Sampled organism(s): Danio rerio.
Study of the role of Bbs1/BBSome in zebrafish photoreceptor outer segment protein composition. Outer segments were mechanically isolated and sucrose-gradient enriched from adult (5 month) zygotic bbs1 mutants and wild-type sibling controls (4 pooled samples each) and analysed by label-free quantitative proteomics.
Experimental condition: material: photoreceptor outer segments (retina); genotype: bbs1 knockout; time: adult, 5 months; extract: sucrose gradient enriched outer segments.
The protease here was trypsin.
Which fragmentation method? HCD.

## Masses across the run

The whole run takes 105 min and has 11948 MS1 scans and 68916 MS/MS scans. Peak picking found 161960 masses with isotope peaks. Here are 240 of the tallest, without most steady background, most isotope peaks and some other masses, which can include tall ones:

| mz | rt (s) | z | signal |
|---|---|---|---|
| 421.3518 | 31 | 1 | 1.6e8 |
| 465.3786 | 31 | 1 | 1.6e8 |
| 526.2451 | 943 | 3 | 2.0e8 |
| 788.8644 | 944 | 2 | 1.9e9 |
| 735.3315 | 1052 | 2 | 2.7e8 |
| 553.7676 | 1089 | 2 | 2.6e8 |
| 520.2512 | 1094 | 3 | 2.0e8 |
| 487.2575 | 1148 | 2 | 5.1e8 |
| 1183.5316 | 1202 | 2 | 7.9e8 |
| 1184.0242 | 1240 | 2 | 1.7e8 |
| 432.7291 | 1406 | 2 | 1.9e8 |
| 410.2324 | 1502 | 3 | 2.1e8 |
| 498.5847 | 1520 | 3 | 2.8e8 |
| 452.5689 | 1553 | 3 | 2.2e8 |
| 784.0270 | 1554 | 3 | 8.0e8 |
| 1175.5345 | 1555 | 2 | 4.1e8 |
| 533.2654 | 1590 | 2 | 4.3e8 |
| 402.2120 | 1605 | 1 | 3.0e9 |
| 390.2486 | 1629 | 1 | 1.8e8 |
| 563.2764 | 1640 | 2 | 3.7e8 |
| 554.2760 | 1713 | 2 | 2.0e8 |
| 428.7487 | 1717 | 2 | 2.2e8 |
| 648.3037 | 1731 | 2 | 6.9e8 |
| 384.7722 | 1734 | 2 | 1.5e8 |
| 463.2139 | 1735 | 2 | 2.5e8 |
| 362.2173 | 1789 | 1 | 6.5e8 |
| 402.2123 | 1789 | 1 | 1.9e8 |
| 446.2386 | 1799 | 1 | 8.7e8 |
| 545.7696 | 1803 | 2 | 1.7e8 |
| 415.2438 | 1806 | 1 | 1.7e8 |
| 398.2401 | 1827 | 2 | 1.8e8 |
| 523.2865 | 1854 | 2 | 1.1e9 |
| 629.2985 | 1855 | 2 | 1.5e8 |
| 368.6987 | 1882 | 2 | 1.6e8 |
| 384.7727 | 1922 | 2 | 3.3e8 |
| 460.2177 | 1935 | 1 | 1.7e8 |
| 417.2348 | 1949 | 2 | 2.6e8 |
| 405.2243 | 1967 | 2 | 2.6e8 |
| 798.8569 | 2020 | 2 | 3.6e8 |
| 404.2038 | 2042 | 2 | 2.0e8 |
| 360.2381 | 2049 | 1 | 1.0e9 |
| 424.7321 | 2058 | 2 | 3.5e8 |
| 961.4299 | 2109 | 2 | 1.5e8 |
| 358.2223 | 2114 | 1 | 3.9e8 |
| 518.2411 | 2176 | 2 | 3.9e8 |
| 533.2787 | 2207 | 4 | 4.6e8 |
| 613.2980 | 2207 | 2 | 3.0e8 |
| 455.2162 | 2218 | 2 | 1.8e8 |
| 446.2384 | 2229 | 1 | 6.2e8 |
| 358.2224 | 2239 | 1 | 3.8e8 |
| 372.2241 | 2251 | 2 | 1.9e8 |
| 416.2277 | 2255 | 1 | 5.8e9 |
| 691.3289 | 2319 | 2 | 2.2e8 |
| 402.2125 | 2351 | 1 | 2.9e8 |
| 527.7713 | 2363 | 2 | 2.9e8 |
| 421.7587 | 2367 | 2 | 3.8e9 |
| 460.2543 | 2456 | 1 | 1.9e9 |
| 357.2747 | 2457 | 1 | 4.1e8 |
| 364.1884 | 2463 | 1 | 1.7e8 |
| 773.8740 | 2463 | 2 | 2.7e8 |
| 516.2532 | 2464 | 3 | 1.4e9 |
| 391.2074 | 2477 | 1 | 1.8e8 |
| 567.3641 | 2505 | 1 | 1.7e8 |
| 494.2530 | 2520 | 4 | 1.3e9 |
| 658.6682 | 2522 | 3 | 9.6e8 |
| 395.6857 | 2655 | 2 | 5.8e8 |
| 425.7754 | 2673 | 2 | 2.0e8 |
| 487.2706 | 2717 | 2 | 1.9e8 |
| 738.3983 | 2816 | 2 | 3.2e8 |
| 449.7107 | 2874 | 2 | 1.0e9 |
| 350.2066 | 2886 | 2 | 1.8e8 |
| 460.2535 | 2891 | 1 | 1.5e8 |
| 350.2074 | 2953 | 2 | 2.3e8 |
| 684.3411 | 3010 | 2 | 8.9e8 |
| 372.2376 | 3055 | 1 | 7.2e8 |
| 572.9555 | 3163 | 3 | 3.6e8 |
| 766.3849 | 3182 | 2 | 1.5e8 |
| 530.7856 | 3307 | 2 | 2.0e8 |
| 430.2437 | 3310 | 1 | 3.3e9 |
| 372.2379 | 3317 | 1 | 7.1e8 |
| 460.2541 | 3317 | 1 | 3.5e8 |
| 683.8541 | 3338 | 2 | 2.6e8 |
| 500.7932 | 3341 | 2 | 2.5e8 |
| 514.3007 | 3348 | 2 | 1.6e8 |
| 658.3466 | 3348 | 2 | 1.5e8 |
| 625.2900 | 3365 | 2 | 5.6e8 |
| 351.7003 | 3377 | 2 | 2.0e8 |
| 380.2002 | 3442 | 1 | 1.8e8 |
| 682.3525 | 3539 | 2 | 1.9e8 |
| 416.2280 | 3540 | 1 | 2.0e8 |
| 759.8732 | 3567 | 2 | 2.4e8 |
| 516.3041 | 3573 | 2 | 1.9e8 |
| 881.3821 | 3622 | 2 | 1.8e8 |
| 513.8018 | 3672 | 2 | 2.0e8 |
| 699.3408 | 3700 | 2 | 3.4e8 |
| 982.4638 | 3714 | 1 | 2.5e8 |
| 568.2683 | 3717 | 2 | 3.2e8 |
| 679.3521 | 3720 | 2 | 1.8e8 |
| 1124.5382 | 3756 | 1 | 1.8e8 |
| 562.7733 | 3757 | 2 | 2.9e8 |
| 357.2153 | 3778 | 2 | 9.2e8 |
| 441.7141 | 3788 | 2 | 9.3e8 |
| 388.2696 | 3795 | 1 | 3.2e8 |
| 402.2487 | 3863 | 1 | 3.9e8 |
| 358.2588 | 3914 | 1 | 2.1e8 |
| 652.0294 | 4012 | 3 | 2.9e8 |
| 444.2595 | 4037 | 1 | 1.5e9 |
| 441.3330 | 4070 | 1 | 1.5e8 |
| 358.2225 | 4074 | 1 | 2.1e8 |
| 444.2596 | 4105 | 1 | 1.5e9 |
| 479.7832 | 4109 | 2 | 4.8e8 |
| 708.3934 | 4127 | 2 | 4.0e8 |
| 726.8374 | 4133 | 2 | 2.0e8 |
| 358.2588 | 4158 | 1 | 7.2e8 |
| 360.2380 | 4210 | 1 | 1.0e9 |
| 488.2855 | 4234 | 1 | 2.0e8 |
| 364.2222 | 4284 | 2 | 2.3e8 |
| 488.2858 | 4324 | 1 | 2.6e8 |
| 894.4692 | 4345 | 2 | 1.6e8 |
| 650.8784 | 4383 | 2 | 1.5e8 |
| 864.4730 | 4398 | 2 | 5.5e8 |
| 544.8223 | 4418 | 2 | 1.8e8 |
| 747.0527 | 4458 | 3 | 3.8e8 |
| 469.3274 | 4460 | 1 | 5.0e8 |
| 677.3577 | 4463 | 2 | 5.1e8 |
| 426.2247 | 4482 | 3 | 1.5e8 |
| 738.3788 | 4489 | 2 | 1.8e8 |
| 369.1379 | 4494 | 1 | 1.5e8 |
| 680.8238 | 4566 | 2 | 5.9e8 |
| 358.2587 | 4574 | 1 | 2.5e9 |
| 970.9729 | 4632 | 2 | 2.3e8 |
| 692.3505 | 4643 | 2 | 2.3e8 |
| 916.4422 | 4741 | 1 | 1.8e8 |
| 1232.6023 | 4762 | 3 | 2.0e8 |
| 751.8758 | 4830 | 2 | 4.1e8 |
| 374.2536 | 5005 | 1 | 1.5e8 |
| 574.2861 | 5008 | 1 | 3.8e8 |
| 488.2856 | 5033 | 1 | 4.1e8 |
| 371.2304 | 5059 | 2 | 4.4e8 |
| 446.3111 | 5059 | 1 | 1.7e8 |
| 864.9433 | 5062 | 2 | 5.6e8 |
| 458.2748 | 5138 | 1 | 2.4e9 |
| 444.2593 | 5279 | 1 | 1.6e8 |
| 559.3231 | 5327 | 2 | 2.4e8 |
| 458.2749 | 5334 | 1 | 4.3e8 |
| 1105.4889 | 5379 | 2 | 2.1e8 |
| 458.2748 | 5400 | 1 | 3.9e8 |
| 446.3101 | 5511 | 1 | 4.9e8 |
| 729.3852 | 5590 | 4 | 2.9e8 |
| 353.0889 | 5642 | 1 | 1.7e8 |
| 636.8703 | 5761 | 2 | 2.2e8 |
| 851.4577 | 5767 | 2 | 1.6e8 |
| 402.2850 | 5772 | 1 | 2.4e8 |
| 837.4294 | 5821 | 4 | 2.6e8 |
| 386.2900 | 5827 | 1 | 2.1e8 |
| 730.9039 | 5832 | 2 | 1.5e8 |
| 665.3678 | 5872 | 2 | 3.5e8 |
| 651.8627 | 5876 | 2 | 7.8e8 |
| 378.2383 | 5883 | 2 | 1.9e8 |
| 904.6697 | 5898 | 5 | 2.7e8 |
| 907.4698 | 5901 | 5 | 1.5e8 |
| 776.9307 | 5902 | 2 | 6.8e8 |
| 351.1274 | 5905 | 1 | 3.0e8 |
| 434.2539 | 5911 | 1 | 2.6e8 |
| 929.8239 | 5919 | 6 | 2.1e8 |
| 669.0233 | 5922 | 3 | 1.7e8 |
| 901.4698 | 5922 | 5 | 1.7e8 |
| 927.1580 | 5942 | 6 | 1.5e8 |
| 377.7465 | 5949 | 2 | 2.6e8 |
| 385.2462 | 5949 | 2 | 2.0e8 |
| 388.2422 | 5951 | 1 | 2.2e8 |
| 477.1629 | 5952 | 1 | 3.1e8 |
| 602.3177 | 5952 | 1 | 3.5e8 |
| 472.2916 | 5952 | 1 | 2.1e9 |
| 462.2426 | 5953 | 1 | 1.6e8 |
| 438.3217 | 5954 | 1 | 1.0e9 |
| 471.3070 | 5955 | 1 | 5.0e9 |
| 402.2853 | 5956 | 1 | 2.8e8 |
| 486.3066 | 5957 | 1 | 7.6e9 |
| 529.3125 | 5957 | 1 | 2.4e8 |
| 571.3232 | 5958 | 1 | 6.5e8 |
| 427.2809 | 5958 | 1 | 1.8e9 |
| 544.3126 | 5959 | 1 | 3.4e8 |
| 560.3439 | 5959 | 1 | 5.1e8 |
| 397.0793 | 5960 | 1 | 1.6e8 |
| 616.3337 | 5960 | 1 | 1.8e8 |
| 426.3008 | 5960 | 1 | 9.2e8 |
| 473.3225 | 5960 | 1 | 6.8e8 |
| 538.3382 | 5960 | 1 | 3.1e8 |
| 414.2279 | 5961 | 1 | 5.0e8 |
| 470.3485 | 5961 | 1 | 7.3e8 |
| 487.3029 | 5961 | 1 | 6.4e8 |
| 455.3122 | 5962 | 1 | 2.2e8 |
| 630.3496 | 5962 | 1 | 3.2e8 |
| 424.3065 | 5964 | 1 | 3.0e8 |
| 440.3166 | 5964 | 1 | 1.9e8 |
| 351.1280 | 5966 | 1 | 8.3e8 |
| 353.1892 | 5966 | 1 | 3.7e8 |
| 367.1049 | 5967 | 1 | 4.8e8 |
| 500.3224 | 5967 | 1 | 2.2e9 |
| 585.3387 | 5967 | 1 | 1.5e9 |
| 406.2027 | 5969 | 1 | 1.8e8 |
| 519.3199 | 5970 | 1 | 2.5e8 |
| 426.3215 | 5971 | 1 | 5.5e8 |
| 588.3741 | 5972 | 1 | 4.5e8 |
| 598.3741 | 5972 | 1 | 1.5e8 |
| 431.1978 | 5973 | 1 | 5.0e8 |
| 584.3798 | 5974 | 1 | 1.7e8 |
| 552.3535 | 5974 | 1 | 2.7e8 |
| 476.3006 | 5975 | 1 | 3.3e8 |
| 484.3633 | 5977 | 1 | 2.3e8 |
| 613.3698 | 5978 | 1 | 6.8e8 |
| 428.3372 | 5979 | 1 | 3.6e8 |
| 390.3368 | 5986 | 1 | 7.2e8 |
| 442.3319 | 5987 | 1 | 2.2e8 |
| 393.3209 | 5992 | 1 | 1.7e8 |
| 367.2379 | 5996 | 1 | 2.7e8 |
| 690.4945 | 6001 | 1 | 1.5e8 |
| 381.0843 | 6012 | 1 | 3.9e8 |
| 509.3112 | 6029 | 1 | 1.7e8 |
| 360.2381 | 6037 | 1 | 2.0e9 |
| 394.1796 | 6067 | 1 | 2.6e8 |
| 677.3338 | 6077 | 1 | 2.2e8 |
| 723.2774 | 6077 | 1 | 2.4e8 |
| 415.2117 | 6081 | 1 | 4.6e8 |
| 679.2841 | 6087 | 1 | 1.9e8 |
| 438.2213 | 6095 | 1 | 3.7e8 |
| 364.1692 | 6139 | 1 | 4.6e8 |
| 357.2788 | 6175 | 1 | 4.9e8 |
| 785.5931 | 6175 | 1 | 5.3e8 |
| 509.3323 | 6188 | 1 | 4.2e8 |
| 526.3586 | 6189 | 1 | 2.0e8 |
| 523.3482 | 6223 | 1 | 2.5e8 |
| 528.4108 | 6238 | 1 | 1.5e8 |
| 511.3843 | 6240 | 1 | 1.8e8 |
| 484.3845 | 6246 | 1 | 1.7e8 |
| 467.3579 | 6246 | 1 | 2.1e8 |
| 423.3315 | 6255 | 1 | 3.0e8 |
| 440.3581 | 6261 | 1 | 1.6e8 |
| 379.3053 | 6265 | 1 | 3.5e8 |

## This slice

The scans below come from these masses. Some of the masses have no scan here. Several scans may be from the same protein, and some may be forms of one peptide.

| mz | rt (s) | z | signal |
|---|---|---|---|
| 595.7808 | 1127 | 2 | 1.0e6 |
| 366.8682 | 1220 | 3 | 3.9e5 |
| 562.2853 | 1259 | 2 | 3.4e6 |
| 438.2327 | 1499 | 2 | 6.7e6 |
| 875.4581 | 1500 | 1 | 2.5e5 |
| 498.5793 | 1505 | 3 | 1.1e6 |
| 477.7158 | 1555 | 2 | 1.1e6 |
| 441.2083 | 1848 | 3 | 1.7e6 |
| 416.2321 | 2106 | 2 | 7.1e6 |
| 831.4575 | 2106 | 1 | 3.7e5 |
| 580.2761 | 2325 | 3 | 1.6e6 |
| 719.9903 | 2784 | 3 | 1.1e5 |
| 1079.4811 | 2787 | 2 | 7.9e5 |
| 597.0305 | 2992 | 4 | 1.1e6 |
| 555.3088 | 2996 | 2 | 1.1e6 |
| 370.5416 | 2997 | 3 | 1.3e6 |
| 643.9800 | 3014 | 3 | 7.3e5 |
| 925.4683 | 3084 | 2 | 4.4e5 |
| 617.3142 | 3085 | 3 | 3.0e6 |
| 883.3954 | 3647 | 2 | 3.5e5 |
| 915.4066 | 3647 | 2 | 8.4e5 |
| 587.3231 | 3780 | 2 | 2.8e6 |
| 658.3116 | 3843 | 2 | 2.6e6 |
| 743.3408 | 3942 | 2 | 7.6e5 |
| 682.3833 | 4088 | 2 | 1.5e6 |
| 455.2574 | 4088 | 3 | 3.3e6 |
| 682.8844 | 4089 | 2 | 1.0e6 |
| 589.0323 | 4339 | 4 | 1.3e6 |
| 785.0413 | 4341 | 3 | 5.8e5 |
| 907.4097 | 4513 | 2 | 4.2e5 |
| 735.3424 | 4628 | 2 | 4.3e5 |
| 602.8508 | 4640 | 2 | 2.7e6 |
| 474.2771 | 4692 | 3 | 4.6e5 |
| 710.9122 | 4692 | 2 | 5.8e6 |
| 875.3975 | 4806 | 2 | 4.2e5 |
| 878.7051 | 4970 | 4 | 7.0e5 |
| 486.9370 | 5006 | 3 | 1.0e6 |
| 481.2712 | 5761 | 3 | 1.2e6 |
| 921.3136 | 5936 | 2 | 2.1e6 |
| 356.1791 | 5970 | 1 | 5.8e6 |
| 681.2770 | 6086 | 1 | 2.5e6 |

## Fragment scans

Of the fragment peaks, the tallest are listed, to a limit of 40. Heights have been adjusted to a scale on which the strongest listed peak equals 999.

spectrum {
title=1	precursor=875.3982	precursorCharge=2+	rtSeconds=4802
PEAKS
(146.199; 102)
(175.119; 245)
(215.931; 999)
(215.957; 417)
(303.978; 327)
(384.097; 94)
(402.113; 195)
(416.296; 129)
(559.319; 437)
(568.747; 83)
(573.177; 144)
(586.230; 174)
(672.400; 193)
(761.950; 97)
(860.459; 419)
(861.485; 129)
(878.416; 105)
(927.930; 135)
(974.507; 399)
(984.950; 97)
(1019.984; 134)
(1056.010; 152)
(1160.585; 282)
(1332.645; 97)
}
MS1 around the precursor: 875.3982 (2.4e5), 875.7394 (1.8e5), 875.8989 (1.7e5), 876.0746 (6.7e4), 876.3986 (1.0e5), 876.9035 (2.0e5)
Assignment: TDDSGNWNGMIGEVVR [fairly confident, 90%]
Source protein: Glutamate receptor (si:ch211-251b21.1, B8JLR6)
Interpreted peaks: 175.12 is y1; 559.32 is y5; 573.18 is b6-NH3; 672.40 is y6; 860.46 is y8; 974.51 is y9; 1160.59 is y10

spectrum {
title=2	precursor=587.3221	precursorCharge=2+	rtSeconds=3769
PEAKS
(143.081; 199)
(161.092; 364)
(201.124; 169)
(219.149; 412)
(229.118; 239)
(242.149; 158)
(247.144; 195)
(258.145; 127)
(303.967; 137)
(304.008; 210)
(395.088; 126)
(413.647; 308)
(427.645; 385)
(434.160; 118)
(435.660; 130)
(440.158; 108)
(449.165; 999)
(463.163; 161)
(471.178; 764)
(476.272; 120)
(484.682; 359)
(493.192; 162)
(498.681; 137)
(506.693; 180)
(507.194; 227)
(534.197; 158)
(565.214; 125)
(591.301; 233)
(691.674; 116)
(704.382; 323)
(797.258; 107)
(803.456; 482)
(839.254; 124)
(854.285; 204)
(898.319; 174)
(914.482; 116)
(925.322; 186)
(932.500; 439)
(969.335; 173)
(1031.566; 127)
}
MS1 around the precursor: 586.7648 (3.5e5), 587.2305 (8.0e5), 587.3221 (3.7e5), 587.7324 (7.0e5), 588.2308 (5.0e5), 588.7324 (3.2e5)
Assignment: AAVEVLDSIEK [confident, 99%]
Source protein: Methylmalonyl-CoA mutase, mitochondrial (mmut, A5D6S3)
Interpreted peaks: 143.08 is b2; 242.15 is b3; 258.15 is y2-H2O; 476.27 is y4; 591.30 is y5; 704.38 is y6; 803.46 is y7; 914.48 is y8-H2O; 932.50 is y8; 1031.57 is y9

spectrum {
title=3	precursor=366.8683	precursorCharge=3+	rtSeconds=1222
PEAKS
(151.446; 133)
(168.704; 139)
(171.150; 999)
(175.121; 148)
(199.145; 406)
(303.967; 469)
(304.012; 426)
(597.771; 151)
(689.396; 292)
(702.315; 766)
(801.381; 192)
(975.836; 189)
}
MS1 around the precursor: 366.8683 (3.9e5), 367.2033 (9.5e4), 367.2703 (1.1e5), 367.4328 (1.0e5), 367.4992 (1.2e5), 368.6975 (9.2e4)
Assignment: VVVVSSESHR [fairly confident, 90%]
Source protein: WW domain-containing oxidoreductase (wwox, Q803A8)
Interpreted peaks: 171.15 is a2; 175.12 is y1; 199.15 is b2; 702.32 is y6; 801.38 is y7

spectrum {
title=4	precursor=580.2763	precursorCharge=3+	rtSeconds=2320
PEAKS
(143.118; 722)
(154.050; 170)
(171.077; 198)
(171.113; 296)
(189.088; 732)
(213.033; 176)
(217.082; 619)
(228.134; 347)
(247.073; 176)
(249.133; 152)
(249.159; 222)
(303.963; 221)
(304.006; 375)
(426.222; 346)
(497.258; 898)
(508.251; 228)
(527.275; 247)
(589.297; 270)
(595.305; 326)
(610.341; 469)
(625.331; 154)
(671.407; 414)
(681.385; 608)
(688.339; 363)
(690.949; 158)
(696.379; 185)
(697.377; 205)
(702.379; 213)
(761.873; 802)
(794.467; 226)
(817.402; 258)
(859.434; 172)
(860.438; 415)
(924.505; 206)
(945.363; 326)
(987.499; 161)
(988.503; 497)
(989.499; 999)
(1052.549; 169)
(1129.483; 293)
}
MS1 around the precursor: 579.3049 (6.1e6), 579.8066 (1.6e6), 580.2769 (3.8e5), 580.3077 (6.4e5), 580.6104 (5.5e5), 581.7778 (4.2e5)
Assignment: SEFGEHEEIALAHNR [confident, 99%]
Source protein: Methylmalonyl-CoA mutase, mitochondrial (mmut, A5D6S3)
Interpreted peaks: 189.09 is a2; 217.08 is b2; 249.13 is y4 2+; 426.22 is y3; 497.26 is y4; 508.25 is y13 3+; 595.31 is y10 2+; 610.34 is y5; 681.39 is y6; 688.34 is y12 2+; 761.87 is y13 2+; 794.47 is y7; 817.40 is y14-H2O 2+; 945.36 is b8; 1052.55 is y9; 1129.48 is b10

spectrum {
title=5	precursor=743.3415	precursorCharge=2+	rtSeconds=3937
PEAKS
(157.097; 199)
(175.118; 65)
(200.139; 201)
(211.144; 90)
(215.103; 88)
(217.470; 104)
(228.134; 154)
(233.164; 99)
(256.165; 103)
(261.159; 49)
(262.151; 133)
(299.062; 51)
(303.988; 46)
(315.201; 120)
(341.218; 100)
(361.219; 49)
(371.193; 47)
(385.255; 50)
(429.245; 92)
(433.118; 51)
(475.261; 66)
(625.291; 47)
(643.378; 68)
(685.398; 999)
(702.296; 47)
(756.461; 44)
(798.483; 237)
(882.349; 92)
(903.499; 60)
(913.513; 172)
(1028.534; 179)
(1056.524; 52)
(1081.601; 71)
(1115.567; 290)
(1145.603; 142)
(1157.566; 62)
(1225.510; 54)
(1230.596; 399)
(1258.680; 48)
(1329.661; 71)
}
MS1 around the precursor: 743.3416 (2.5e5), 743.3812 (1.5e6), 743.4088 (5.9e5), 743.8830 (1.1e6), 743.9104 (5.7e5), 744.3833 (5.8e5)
Assignment: FITEIEDM[Oxidation]GGMAR [tentative, 50%]; else FITEIEDMGGM[Oxidation]AR [doubtful, 35%]
Positional isomers that this scan does not fully resolve.
Source protein: Methylmalonyl-CoA mutase, mitochondrial (mmut, A5D6S3)
Interpreted peaks (top candidate): 175.12 is y1; 233.16 is a2; 261.16 is b2; 882.35 is y8; 1225.51 is y11
Apparently also in the isolation window: NLINQM[Oxidation]LTINPAK, charge 2, m/z 743.41; its peaks: 228.13 is b2; 315.20 is y3; 341.22 is b3; 429.25 is y4; 643.38 is y6; 756.46 is y7; 903.50 is y8; 1145.60 is y10; 1258.68 is y11

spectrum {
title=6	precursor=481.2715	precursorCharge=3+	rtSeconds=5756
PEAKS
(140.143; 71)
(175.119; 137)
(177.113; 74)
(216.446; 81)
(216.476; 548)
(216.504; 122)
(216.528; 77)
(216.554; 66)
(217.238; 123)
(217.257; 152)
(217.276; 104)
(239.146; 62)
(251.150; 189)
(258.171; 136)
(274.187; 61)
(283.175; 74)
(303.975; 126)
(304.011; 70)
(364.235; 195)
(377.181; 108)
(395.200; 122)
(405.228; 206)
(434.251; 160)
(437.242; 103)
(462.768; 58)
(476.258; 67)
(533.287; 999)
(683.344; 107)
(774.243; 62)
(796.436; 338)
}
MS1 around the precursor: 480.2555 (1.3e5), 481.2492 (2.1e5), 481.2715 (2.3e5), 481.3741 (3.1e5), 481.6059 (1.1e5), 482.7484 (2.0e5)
Assignment: LHLIFDGIGAMVR [confident, 99%]
Source protein: Glutamine amidotransferase-like class 1 domain-containing protein 3, mitochondrial (gatd3, F1QCN0)
Interpreted peaks: 175.12 is y1; 251.15 is b2; 274.19 is y2; 364.24 is b3; 405.23 is y3; 533.29 is y5; 796.44 is b7

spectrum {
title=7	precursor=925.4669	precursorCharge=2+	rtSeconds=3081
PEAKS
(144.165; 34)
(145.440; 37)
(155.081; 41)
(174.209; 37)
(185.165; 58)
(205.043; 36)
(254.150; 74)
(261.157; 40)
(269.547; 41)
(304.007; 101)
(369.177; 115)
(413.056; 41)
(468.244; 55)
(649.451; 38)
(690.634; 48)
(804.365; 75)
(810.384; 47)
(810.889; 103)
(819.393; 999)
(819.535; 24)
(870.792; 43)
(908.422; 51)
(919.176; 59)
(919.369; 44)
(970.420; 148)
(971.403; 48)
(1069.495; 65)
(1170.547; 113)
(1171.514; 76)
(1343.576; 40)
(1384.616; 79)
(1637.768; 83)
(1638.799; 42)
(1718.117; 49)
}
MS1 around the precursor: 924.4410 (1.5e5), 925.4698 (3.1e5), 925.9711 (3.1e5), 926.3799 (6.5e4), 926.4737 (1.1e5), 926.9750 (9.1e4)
Assignment: VLPGVDVTVGHEEEQGGK [fairly confident, 90%]
Source protein: Glutamine amidotransferase-like class 1 domain-containing protein 3, mitochondrial (gatd3, F1QCN0)
Interpreted peaks: 155.08 is int PG; 185.17 is a2; 254.15 is int PGV; 261.16 is y3; 369.18 is int PGVD; 468.24 is int PGVDV; 810.38 is y16-H2O 2+; 810.89 is y16-NH3 2+; 819.39 is y16 2+; 970.42 is y9; 1069.50 is y10; 1170.55 is y11; 1384.62 is y13; 1637.77 is y16

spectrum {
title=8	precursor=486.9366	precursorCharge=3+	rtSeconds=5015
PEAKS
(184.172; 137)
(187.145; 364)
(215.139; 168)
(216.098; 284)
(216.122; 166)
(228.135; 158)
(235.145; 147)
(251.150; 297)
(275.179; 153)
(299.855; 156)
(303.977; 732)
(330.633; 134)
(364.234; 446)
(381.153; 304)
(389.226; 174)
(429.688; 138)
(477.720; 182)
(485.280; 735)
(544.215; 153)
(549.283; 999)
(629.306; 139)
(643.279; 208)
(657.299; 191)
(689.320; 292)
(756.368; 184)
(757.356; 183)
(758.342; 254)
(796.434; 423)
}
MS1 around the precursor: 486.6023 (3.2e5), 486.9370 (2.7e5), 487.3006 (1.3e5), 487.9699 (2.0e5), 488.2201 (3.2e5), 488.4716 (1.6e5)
Assignment: LHLIFDGIGAM[Oxidation]VR picked at isotope +1 [leaning, 75%]
Source protein: Glutamine amidotransferase-like class 1 domain-containing protein 3, mitochondrial (gatd3, F1QCN0), if the peptide is right
Interpreted peaks: 228.14 is int GIG; 251.15 is b2; 364.23 is b3; 485.28 is y5-CH4SO; 549.28 is y5; 796.43 is b7

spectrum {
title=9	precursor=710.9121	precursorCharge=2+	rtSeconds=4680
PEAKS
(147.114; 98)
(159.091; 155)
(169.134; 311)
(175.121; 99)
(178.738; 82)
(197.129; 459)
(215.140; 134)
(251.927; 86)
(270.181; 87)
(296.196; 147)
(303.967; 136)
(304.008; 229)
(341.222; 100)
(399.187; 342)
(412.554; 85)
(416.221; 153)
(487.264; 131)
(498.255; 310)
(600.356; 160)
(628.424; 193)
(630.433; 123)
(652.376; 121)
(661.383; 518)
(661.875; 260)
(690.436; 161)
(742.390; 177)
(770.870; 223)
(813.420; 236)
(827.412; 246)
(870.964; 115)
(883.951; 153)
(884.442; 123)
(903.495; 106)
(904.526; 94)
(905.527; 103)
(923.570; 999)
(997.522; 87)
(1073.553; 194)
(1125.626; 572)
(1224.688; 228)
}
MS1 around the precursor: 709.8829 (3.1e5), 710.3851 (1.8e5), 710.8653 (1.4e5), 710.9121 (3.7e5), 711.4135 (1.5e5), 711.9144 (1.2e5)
Assignment: VPVSDPLLLAGSPR [confident, 99%]
Source protein: Potassium voltage-gated channel subfamily B member 2 (kcnb2a, A0A8M2BAM8)
Interpreted peaks: 169.13 is a2; 175.12 is y1; 197.13 is b2; 296.20 is b3; 399.19 is int PVSD; 416.22 is y4; 487.26 is y5; 498.26 is b5; 600.36 is y6; 652.38 is y13-H2O 2+; 661.38 is y13 2+; 923.57 is y9; 1125.63 is y11; 1224.69 is y12

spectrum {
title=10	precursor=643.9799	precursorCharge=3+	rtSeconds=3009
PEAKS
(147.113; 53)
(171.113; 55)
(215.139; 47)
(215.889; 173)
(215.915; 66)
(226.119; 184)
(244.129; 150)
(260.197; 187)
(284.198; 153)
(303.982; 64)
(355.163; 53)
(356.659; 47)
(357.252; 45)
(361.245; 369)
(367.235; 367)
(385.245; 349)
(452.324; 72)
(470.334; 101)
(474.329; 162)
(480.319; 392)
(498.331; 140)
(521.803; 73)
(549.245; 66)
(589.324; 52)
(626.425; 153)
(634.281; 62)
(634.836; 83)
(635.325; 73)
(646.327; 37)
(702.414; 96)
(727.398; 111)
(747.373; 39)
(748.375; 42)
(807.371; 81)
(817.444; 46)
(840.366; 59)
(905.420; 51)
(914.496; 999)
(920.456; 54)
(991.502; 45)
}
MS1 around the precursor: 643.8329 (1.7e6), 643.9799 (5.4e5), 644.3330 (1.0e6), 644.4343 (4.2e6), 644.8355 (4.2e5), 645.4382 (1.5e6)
Assignment: VHGDVGM[Oxidation]AGVAIDTVEDTK [fairly confident, 90%]
Source protein: Methylmalonyl-CoA mutase, mitochondrial (mmut, A5D6S3)
Interpreted peaks: 147.11 is y1; 356.66 is b7 2+; 807.37 is y7; 840.37 is b9; 920.46 is y8; 991.50 is y9

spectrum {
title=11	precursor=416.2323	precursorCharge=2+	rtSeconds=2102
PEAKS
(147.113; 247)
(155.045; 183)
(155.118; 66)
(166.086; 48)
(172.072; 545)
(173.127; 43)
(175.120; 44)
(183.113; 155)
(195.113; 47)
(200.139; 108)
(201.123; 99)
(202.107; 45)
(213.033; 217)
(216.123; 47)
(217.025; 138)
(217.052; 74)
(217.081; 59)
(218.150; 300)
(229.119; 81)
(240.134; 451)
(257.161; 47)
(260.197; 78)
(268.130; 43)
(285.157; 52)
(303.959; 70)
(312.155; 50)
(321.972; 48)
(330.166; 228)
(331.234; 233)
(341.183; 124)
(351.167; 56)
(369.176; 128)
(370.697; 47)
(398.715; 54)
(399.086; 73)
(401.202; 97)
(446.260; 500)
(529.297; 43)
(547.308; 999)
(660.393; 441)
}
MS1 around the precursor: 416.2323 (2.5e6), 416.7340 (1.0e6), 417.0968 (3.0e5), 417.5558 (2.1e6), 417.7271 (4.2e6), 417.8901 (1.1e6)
Assignment: GNITDLAK [confident, 99%]
Source protein: Glutamine amidotransferase-like class 1 domain-containing protein 3, mitochondrial (gatd3, F1QCN0)
Interpreted peaks: 147.11 is y1; 155.05 is b2-NH3; 172.07 is b2; 200.14 is y2-H2O; 201.12 is y2-NH3; 217.08 is int TD; 218.15 is y2; 229.12 is int DL; 257.16 is a3; 268.13 is b3-NH3; 285.16 is b3; 312.16 is int ITD-H2O; 330.17 is int ITD; 331.23 is y3; 369.18 is b4-NH3; 401.20 is int TDLA; 446.26 is y4; 529.30 is y5-H2O; 547.31 is y5; 660.39 is y6

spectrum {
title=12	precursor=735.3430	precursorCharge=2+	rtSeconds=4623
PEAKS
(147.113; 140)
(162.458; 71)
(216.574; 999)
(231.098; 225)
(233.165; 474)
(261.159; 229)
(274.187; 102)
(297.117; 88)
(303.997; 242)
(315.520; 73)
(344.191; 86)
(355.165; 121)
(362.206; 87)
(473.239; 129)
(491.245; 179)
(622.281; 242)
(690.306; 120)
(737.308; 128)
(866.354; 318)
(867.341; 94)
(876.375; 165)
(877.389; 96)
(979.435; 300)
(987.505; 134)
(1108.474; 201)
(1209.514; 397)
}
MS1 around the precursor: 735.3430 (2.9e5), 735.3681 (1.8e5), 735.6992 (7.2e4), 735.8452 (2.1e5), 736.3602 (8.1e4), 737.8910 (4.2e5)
Assignment: FITEIEDMGGMAR [confident, 99%]
Source protein: Methylmalonyl-CoA mutase, mitochondrial (mmut, A5D6S3)
Interpreted peaks: 231.10 is int TE; 233.17 is a2; 261.16 is b2; 344.19 is b3-H2O; 362.21 is b3; 473.24 is b4-H2O; 491.25 is b4; 622.28 is y6; 737.31 is y7; 866.35 is y8; 979.44 is b8; 1108.47 is y10; 1209.51 is y11

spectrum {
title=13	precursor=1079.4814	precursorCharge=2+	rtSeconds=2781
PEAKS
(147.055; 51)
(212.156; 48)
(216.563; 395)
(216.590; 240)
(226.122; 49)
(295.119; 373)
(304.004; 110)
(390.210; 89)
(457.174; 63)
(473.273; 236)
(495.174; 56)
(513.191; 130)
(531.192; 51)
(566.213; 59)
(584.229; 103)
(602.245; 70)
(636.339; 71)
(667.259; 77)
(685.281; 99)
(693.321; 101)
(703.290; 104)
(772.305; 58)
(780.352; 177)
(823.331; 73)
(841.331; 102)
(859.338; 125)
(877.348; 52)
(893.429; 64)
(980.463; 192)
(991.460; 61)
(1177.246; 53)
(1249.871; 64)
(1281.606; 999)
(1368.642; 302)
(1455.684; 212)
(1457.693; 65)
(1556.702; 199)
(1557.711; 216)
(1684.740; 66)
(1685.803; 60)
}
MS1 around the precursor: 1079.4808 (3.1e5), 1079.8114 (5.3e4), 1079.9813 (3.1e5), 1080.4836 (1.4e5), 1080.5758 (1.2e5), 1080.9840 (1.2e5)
Assignment: ATEGDGATSSPGFSLSSSESQR [fairly confident, 90%]
Source protein: Potassium voltage-gated channel subfamily B member 2 (kcnb2a, A0A8M2BAM8)
Interpreted peaks: 390.21 is y3; 513.19 is b6-H2O; 584.23 is b7-H2O; 602.25 is b7; 685.28 is b8-H2O; 693.32 is y6; 703.29 is b8; 772.31 is b9-H2O; 780.35 is y7; 859.34 is b10-H2O; 877.35 is b10; 893.43 is y8; 980.46 is y9; 1281.61 is y12; 1368.64 is y13; 1455.68 is y14; 1556.70 is y15; 1557.71 is y15 isotope

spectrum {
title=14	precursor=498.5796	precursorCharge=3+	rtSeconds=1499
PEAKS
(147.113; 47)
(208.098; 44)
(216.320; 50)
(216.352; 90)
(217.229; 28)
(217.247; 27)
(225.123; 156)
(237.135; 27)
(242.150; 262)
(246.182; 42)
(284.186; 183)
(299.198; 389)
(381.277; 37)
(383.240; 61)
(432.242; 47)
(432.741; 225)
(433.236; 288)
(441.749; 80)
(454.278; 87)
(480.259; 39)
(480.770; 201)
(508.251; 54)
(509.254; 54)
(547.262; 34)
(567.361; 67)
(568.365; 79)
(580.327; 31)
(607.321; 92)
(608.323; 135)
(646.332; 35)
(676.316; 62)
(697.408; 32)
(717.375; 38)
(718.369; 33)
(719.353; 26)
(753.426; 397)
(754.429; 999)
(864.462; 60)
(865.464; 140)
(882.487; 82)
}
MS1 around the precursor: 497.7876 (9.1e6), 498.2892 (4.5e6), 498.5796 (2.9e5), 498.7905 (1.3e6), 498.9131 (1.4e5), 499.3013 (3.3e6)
Assignment: FRGGEVATPESSEK [fairly confident, 90%]
Source protein: Glutamate receptor (si:ch211-251b21.1, B8JLR6)
Interpreted peaks: 147.11 is y1; 547.26 is b5; 646.33 is b6; 676.32 is y6; 717.38 is b7

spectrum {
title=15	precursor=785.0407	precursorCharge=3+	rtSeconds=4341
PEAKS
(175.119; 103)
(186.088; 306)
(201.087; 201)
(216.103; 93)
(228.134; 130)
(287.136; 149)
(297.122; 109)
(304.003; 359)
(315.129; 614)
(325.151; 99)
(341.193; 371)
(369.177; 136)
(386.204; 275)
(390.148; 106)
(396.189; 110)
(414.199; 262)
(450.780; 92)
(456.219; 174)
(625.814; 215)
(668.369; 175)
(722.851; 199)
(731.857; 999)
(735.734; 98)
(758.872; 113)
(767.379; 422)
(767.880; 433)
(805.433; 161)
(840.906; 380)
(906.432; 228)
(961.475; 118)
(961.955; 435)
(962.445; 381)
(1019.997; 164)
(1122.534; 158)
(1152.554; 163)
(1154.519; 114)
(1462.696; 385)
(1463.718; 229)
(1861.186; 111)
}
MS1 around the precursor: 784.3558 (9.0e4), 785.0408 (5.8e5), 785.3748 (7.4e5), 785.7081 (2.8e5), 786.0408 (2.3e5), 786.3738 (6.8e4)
Assignment: GGAEVQMFAPDVSQMHVIDHGK [confident, 99%]
Source protein: Glutamine amidotransferase-like class 1 domain-containing protein 3, mitochondrial (gatd3, F1QCN0)
Interpreted peaks: 186.09 is b3; 201.09 is int AE; 228.13 is int VQ; 287.14 is a4; 297.12 is b4-H2O; 315.13 is b4; 341.19 is y3; 386.20 is a5; 396.19 is b5-H2O; 414.20 is b5; 456.22 is y4; 625.81 is y11 2+; 668.37 is y6; 722.85 is y13-H2O 2+; 731.86 is y13 2+; 758.87 is y14-NH3 2+; 767.38 is y14 2+; 767.88 is y14 2+ isotope; 805.43 is y7; 840.91 is y15 2+; 906.43 is y16 2+; 961.96 is y17-NH3 2+; 1020.00 is y18 2+; 1462.70 is y13

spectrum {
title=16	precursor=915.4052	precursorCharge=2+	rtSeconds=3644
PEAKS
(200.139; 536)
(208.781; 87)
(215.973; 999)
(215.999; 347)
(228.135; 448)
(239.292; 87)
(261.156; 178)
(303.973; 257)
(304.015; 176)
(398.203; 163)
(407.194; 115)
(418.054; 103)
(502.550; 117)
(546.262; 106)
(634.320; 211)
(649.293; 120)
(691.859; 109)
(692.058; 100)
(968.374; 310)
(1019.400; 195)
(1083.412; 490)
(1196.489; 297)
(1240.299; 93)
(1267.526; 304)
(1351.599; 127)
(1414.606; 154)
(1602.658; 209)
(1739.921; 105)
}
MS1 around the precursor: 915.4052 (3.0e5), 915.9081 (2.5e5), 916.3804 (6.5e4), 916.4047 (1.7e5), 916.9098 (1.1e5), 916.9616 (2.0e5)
Assignment: NLSTFAIDGM[Oxidation]DC[Carbamidomethyl]EVNK [confident, 99%]
Source protein: Glutamine amidotransferase-like class 1 domain-containing protein 3, mitochondrial (gatd3, F1QCN0)
Interpreted peaks: 200.14 is a2; 228.14 is b2; 261.16 is y2; 398.20 is b4-H2O; 407.19 is int STFA; 546.26 is b5-NH3; 634.32 is b6; 649.29 is y5; 968.37 is y8; 1083.41 is y9; 1196.49 is y10; 1267.53 is y11; 1414.61 is y12; 1602.66 is y14

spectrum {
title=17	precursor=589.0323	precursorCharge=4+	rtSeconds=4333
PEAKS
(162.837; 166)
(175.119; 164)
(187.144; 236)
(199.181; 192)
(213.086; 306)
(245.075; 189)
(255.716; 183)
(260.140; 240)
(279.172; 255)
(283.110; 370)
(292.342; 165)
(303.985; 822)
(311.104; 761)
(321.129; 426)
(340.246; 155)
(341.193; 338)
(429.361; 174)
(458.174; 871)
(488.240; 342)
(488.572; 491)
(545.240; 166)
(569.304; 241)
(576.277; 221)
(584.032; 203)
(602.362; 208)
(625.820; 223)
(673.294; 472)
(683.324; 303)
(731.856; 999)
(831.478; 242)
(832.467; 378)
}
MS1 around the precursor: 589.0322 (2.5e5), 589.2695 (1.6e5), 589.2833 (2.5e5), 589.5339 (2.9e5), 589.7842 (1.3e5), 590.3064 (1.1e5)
The same neutral mass as scan 15, in a different charge state and at about the same time. Shared peaks include that scan's y3, y11 2+ and y13 2+.
Assignment: GGAEVQMFAPDVSQMHVIDHGK [fairly confident, 90%]
Source protein: Glutamine amidotransferase-like class 1 domain-containing protein 3, mitochondrial (gatd3, F1QCN0)
Interpreted peaks: 341.19 is y3; 488.24 is y13 3+; 488.57 is y13 3+ isotope; 569.30 is y5; 576.28 is y10 2+; 625.82 is y11 2+; 673.29 is b7; 683.32 is y12 2+; 731.86 is y13 2+

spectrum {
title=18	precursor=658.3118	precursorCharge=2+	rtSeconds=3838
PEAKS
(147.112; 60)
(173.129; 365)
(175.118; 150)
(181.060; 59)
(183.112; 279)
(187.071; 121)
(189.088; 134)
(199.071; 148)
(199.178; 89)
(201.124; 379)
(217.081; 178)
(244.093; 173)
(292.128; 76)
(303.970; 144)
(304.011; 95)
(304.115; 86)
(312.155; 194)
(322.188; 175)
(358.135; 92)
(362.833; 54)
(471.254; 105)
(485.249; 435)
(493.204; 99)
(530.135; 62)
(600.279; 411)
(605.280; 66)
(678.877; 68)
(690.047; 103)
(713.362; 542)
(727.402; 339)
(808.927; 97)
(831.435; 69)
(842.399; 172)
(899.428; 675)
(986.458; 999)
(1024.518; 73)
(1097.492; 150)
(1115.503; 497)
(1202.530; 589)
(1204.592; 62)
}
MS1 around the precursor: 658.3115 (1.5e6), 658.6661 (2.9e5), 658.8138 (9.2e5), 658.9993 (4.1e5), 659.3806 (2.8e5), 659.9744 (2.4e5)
Assignment: LSESGELDYFR [confident, 99%]
Source protein: Glutamate receptor (si:ch211-251b21.1, B8JLR6)
Interpreted peaks: 173.13 is a2; 175.12 is y1; 183.11 is b2-H2O; 187.07 is int GE; 189.09 is int SE-CO; 199.07 is int SE-H2O; 201.12 is b2; 217.08 is int SE; 304.12 is int SES; 312.16 is b3-H2O; 322.19 is y2; 485.25 is y3; 600.28 is y4; 713.36 is y5; 842.40 is y6; 899.43 is y7; 986.46 is y8; 1097.49 is y9-H2O; 1115.50 is y9; 1202.53 is y10

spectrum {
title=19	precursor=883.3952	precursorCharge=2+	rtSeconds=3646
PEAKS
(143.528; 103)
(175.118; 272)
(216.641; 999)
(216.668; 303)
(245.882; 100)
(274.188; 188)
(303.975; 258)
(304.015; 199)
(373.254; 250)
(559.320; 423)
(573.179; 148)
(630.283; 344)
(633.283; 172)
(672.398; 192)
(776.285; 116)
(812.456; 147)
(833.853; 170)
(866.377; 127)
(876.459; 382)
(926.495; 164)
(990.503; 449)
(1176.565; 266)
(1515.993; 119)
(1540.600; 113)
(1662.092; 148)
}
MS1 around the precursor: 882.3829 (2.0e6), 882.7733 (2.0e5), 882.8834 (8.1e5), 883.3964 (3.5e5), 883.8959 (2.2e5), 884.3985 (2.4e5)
Against scan 1, the neutral mass is about 15.99 Da heavier. Shared peaks include that scan's y1, y5 and y6. Shifted by that mass: scan 1's y8 to 876.46, y9 to 990.50, y10 to 1176.57.
Assignment: TDDSGNWNGM[Oxidation]IGEVVR [confident, 99%]
Source protein: Glutamate receptor (si:ch211-251b21.1, B8JLR6)
Interpreted peaks: 175.12 is y1; 274.19 is y2; 373.25 is y3; 559.32 is y5; 573.18 is b6-NH3; 672.40 is y6; 776.29 is b7; 812.46 is y8-CH4SO; 876.46 is y8; 990.50 is y9; 1176.57 is y10

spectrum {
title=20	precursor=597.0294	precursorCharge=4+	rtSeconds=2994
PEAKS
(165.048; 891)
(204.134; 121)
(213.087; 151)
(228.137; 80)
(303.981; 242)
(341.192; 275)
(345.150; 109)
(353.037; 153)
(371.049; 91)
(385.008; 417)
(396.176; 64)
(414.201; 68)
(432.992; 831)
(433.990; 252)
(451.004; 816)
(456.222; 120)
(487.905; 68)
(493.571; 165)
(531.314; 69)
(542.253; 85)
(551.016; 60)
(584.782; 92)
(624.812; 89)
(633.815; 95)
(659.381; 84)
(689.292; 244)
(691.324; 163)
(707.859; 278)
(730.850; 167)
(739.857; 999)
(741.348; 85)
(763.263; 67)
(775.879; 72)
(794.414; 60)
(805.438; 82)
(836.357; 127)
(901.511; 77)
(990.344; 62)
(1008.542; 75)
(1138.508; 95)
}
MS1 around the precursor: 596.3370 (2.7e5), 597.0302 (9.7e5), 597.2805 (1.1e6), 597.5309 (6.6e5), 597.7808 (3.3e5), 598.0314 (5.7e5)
Relative to scan 15, this peptide measures about 31.99 Da heavier. Recurring here: scan 15's b5, y3, y4 and y7.
Assignment: GGAEVQM[Oxidation]FAPDVSQM[Oxidation]HVIDHGK [confident, 99%]
Source protein: Glutamine amidotransferase-like class 1 domain-containing protein 3, mitochondrial (gatd3, F1QCN0)
Interpreted peaks: 204.13 is y2; 341.19 is y3; 414.20 is b5; 456.22 is y4; 493.57 is y13 3+; 542.25 is b6; 624.81 is y11-H2O 2+; 633.82 is y11 2+; 689.29 is b7; 691.32 is y12 2+; 707.86 is y13-CH4SO 2+; 730.85 is y13-H2O 2+; 739.86 is y13 2+; 805.44 is y7; 836.36 is b8

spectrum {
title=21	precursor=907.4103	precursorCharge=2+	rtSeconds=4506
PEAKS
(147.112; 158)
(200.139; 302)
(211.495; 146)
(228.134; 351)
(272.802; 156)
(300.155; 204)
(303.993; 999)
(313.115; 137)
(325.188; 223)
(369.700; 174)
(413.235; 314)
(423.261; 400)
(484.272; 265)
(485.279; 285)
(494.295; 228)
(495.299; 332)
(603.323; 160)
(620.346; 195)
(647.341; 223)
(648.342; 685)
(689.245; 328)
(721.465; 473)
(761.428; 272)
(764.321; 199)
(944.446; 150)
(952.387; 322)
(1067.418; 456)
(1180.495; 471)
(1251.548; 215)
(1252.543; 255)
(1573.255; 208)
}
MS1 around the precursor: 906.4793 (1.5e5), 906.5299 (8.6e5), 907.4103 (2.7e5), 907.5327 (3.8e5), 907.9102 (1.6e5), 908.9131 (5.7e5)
Relative to scan 16, this peptide measures about 15.99 Da lighter. Recurring here: that scan's b2. Moved by the same mass: that scan's y8 to 952.39, y9 to 1067.42, y10 to 1180.50, y11 to 1251.55.
Assignment: NLSTFAIDGMDC[Carbamidomethyl]EVNK [fairly confident, 90%]
Source protein: Glutamine amidotransferase-like class 1 domain-containing protein 3, mitochondrial (gatd3, F1QCN0)
Interpreted peaks: 147.11 is y1; 200.14 is a2; 228.13 is b2; 300.16 is int AID; 764.32 is y6; 952.39 is y8; 1067.42 is y9; 1180.50 is y10; 1251.55 is y11; 1252.54 is y11 isotope

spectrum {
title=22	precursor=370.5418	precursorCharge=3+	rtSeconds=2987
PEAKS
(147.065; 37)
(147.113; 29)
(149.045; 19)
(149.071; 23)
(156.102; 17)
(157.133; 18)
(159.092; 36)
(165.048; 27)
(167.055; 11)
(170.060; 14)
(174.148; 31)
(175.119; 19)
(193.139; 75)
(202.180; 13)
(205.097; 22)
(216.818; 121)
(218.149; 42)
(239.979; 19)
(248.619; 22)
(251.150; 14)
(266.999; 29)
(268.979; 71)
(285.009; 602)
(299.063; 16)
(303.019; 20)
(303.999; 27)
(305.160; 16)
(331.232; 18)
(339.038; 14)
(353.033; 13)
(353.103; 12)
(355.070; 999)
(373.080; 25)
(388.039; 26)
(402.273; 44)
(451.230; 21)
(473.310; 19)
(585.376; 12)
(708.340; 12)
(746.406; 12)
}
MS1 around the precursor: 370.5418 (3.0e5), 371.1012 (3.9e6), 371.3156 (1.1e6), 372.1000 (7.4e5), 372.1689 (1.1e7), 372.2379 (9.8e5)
Assignment: IHEAWAALAK [fairly confident, 90%]
Source protein: Methylmalonyl-CoA mutase, mitochondrial (mmut, A5D6S3)
Interpreted peaks: 147.11 is y1; 159.09 is imm(W); 218.15 is y2; 251.15 is b2; 331.23 is y3; 402.27 is y4; 451.23 is b4; 473.31 is y5; 708.34 is b6

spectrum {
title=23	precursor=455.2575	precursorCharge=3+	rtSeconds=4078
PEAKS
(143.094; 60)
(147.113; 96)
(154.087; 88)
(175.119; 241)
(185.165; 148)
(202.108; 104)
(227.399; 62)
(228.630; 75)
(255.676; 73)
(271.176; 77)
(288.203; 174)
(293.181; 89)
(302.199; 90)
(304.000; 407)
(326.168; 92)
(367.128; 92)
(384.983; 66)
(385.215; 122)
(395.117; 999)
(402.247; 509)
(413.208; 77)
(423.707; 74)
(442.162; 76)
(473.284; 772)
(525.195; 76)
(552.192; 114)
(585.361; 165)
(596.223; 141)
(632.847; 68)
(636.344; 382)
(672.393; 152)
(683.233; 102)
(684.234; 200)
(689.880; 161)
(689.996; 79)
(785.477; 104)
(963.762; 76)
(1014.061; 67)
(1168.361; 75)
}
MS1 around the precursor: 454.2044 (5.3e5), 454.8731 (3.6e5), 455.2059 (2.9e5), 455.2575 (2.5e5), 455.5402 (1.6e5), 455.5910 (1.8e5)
Assignment: VDNHLLSPDILK [fairly confident, 90%]
Source protein: Potassium voltage-gated channel subfamily B member 2 (kcnb2a, A0A8M2BAM8)
Interpreted peaks: 147.11 is y1; 293.18 is y5 2+; 585.36 is y5; 632.85 is y11 2+; 672.39 is y6; 785.48 is y7

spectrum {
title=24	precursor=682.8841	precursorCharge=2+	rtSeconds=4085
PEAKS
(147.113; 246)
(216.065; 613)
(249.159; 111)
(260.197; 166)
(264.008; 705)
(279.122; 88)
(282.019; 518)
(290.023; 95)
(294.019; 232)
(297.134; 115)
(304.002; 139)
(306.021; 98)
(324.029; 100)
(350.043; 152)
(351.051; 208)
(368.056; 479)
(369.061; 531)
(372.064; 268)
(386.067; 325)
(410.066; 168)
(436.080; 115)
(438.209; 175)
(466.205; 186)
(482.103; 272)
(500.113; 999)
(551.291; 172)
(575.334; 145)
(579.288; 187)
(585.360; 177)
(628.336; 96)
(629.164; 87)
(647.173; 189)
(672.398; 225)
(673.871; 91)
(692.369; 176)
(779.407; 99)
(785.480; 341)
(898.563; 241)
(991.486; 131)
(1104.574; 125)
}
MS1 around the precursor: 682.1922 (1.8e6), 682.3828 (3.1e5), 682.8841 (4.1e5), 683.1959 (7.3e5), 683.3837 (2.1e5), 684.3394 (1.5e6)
Assignment: VDNHLLSPDILK picked at isotope +1 [confident, 99%]
Source protein: Potassium voltage-gated channel subfamily B member 2 (kcnb2a, A0A8M2BAM8)
Interpreted peaks: 147.11 is y1; 260.20 is y2; 438.21 is a4; 466.21 is b4; 551.29 is a5; 575.33 is y10 2+; 579.29 is b5; 585.36 is y5; 672.40 is y6; 673.87 is precursor-NH3 2+; 692.37 is b6; 779.41 is b7; 785.48 is y7; 898.56 is y8; 991.49 is b9; 1104.57 is b10

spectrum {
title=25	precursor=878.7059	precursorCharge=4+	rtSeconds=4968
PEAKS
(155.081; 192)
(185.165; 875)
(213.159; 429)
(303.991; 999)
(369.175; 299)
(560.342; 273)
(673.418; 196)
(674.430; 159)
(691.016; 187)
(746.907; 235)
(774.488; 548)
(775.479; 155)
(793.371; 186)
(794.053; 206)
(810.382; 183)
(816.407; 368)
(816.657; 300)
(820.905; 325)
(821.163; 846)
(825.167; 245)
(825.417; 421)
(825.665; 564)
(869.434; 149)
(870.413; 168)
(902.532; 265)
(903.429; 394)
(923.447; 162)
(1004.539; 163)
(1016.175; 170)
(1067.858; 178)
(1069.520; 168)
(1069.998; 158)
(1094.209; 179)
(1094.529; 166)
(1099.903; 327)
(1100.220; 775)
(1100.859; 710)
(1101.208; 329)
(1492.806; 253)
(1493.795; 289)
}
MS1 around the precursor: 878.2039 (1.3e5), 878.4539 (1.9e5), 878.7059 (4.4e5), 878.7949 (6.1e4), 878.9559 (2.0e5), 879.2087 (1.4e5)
Assignment: VLPGVDVTVGHEEEQGGKWPYAGTTQTITALGAK picked at isotope +2 [tentative, 60%]
Source protein: Glutamine amidotransferase-like class 1 domain-containing protein 3, mitochondrial (gatd3, F1QCN0), if the peptide is right
Interpreted peaks: 185.17 is a2; 213.16 is b2; 369.18 is int PGVD; 560.34 is y6; 673.42 is y7; 746.91 is y15 2+; 825.17 is y32 4+; 825.42 is y32 4+ isotope; 825.67 is y32 4+ 2nd isotope; 902.53 is y9; 1492.81 is y15

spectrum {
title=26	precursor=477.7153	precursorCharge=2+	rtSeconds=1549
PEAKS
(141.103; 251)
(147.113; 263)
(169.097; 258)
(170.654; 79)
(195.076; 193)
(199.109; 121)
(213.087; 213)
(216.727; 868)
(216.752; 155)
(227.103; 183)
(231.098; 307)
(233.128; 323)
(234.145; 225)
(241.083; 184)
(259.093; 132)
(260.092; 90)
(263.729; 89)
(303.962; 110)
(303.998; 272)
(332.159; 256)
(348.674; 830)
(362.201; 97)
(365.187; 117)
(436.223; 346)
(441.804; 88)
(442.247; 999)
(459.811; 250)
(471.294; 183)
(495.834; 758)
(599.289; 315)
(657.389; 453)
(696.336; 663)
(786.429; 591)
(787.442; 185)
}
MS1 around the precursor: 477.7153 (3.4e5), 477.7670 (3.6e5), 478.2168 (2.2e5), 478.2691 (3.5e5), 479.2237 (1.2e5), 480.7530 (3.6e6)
Assignment: EEPYAMSK [confident, 99%]
Source protein: Glutamate receptor (si:ch211-251b21.1, B8JLR6)
Interpreted peaks: 147.11 is y1; 231.10 is a2; 234.15 is y2; 241.08 is b2-H2O; 259.09 is b2; 332.16 is int PYA; 348.67 is y6 2+; 365.19 is y3; 436.22 is y4; 599.29 is y5; 696.34 is y6

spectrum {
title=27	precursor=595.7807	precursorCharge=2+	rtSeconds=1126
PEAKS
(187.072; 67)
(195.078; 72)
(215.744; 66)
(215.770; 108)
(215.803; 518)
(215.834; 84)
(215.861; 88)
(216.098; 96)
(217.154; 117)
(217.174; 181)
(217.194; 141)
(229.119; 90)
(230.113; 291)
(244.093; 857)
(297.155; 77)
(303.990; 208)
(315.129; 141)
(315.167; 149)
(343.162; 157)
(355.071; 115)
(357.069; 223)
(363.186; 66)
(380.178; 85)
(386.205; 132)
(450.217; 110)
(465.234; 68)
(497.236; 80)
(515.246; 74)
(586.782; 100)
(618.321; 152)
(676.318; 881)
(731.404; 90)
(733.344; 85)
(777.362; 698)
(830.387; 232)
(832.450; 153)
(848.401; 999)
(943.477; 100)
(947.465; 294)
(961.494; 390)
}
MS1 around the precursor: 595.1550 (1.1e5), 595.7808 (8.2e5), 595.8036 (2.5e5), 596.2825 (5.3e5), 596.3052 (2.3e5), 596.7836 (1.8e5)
Against scan 14, this peptide measures about 303.17 Da lighter. Shared peaks include scan 14's y6. Shifted by that mass: scan 14's b5 to 244.09 (b3 here), b6 to 343.16 (b4 here).
Assignment: GGEVATPESSEK [confident, 99%]
Source protein: Glutamate receptor (si:ch211-251b21.1, B8JLR6)
Interpreted peaks: 187.07 is int GE; 216.10 is a3; 229.12 is int EV; 244.09 is b3; 315.17 is a4; 343.16 is b4; 363.19 is y3; 380.18 is y7-H2O 2+; 450.22 is y4; 465.23 is y9-H2O 2+; 497.24 is b6-H2O; 515.25 is b6; 586.78 is precursor-H2O 2+; 676.32 is y6; 777.36 is y7; 830.39 is y8-H2O; 848.40 is y8; 947.47 is y9
Apparently also in the isolation window: TQETLSQAGQK, charge 2, m/z 595.80; its peaks: 230.11 is b2; 618.32 is y6; 731.40 is y7; 832.45 is y8; 961.49 is y9

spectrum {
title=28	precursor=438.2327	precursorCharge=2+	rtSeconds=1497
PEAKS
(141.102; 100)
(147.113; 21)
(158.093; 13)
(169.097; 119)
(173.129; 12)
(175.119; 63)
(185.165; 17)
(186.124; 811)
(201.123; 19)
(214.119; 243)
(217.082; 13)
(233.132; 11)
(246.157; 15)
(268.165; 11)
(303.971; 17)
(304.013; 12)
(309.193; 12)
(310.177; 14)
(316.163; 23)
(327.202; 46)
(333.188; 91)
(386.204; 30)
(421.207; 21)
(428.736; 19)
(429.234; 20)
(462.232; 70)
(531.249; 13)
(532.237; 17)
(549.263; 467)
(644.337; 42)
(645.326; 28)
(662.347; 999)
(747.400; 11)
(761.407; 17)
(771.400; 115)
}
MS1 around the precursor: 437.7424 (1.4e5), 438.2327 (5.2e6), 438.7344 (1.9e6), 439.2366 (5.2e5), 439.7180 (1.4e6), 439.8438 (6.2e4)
Assignment: NVLSESAR [confident, 99%]
Source protein: Glutamine amidotransferase-like class 1 domain-containing protein 3, mitochondrial (gatd3, F1QCN0)
Interpreted peaks: 158.09 is y1-NH3; 173.13 is int LS-CO; 175.12 is y1; 186.12 is a2; 201.12 is int LS; 214.12 is b2; 217.08 is int SE; 246.16 is y2; 309.19 is b3-H2O; 310.18 is b3-NH3; 316.16 is y3-NH3; 327.20 is b3; 333.19 is y3; 429.23 is int VLSE; 462.23 is y4; 531.25 is y5-H2O; 532.24 is y5-NH3; 549.26 is y5; 644.34 is y6-H2O; 645.33 is y6-NH3; 662.35 is y6

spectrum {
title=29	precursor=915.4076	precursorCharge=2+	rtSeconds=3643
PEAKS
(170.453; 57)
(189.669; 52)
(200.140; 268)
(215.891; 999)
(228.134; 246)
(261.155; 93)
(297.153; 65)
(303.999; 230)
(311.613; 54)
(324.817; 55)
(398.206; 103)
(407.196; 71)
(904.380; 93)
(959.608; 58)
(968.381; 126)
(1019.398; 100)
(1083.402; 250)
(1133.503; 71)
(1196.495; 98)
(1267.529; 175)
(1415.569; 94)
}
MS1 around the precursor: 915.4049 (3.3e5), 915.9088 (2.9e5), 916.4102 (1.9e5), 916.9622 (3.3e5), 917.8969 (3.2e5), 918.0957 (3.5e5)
Same precursor as scan 16 and at about the same time. The peaks in common include that scan's b2, y2, y8, y9, y10 and y11.
Assignment: NLSTFAIDGM[Oxidation]DC[Carbamidomethyl]EVNK [fairly confident, 90%]
Source protein: Glutamine amidotransferase-like class 1 domain-containing protein 3, mitochondrial (gatd3, F1QCN0)
Interpreted peaks: 200.14 is a2; 228.13 is b2; 261.16 is y2; 297.15 is b3-H2O; 398.21 is b4-H2O; 904.38 is y8-CH4SO; 968.38 is y8; 1083.40 is y9; 1196.50 is y10; 1267.53 is y11

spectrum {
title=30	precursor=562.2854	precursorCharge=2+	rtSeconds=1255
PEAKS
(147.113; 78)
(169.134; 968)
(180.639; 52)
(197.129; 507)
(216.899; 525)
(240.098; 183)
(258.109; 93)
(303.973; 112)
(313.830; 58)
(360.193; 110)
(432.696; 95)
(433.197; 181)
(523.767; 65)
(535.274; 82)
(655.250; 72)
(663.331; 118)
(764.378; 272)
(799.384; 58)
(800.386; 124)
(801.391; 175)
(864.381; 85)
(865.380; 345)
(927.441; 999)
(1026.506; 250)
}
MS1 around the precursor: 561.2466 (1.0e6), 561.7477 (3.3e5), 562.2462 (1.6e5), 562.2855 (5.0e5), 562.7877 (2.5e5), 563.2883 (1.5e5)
Assignment: PVYTQTDTAK [confident, 99%]
Source protein: Methylmalonyl-CoA mutase, mitochondrial (mmut, A5D6S3)
Interpreted peaks: 147.11 is y1; 169.13 is a2; 197.13 is b2; 360.19 is b3; 535.27 is y5; 663.33 is y6; 764.38 is y7; 927.44 is y8; 1026.51 is y9

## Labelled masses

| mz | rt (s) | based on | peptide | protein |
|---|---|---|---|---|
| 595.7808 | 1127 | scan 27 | GGEVATPESSEK | si:ch211-251b21.1 |
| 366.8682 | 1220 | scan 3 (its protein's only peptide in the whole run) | VVVVSSESHR | wwox (rests on one peptide) |
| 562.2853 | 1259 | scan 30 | PVYTQTDTAK | mmut |
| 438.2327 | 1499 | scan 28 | NVLSESAR | gatd3 |
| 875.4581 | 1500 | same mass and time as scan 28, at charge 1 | NVLSESAR | gatd3 |
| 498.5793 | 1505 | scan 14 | FRGGEVATPESSEK | si:ch211-251b21.1 |
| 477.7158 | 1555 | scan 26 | EEPYAMSK | si:ch211-251b21.1 |
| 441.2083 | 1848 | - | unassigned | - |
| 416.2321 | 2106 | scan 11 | GNITDLAK | gatd3 |
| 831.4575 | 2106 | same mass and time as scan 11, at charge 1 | GNITDLAK | gatd3 |
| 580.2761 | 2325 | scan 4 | SEFGEHEEIALAHNR | mmut |
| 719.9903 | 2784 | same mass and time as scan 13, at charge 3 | ATEGDGATSSPGFSLSSSESQR | kcnb2a |
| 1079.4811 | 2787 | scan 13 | ATEGDGATSSPGFSLSSSESQR | kcnb2a |
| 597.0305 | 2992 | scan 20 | GGAEVQM[Oxidation]FAPDVSQM[Oxidation]HVIDHGK | gatd3 |
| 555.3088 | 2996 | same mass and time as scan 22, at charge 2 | IHEAWAALAK | mmut |
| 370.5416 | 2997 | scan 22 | IHEAWAALAK | mmut |
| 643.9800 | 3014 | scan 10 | VHGDVGM[Oxidation]AGVAIDTVEDTK | mmut |
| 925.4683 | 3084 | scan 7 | VLPGVDVTVGHEEEQGGK | gatd3 |
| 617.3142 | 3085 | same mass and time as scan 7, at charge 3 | VLPGVDVTVGHEEEQGGK | gatd3 |
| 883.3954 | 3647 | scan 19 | TDDSGNWNGM[Oxidation]IGEVVR | si:ch211-251b21.1 |
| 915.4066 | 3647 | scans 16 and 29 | NLSTFAIDGM[Oxidation]DC[Carbamidomethyl]EVNK | gatd3 |
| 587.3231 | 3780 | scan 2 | AAVEVLDSIEK | mmut |
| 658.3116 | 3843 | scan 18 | LSESGELDYFR | si:ch211-251b21.1 |
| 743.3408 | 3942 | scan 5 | FITEIEDM[Oxidation]GGMAR (site uncertain) | mmut |
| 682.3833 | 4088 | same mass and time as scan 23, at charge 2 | VDNHLLSPDILK | kcnb2a |
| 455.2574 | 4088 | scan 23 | VDNHLLSPDILK | kcnb2a |
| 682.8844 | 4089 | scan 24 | VDNHLLSPDILK picked at isotope +1 | kcnb2a |
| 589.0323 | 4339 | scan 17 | GGAEVQMFAPDVSQMHVIDHGK | gatd3 |
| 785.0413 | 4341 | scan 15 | GGAEVQMFAPDVSQMHVIDHGK | gatd3 |
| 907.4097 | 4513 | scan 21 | NLSTFAIDGMDC[Carbamidomethyl]EVNK | gatd3 |
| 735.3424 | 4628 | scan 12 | FITEIEDMGGMAR | mmut |
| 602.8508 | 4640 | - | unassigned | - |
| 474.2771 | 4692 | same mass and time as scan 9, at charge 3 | VPVSDPLLLAGSPR | kcnb2a |
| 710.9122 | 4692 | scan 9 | VPVSDPLLLAGSPR | kcnb2a |
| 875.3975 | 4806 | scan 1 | TDDSGNWNGMIGEVVR | si:ch211-251b21.1 |
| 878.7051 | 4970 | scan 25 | VLPGVDVTVGHEEEQGGKWPYAGTTQTITALGAK picked at isotope +2 (uncertain) | gatd3, if the peptide is right |
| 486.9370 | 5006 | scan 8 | LHLIFDGIGAM[Oxidation]VR picked at isotope +1 (uncertain) | gatd3, if the peptide is right |
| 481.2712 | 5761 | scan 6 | LHLIFDGIGAMVR | gatd3 |
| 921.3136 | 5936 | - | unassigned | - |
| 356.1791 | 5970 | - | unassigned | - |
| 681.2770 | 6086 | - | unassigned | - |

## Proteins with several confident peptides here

- Scans 1, 14, 18, 19, 26 and 27: 5 peptides of Glutamate receptor (si:ch211-251b21.1, B8JLR6). These scans cover residues 32-39, 75-90, 360-370 and 442-455 of its 458 residues.
- Scans 2, 4, 5, 10, 12, 22 and 30: 6 peptides of Methylmalonyl-CoA mutase, mitochondrial (mmut, A5D6S3). These scans cover residues 46-55, 78-87, 160-178, 452-464, 596-610 and 738-748 of its 757 residues.
- Scans 6, 7, 11, 15, 16, 17, 20, 21, 28 and 29: 6 peptides of Glutamine amidotransferase-like class 1 domain-containing protein 3, mitochondrial (gatd3, F1QCN0). These scans cover residues 67-88, 98-105, 109-116, 136-151, 180-197 and 242-254 of its 262 residues. Scans 8 and 25 may belong here too.
- Scans 9, 13, 23 and 24: 3 peptides of Potassium voltage-gated channel subfamily B member 2 (kcnb2a, A0A8M2BAM8). These scans cover residues 718-731, 736-757 and 798-809 of its 824 residues.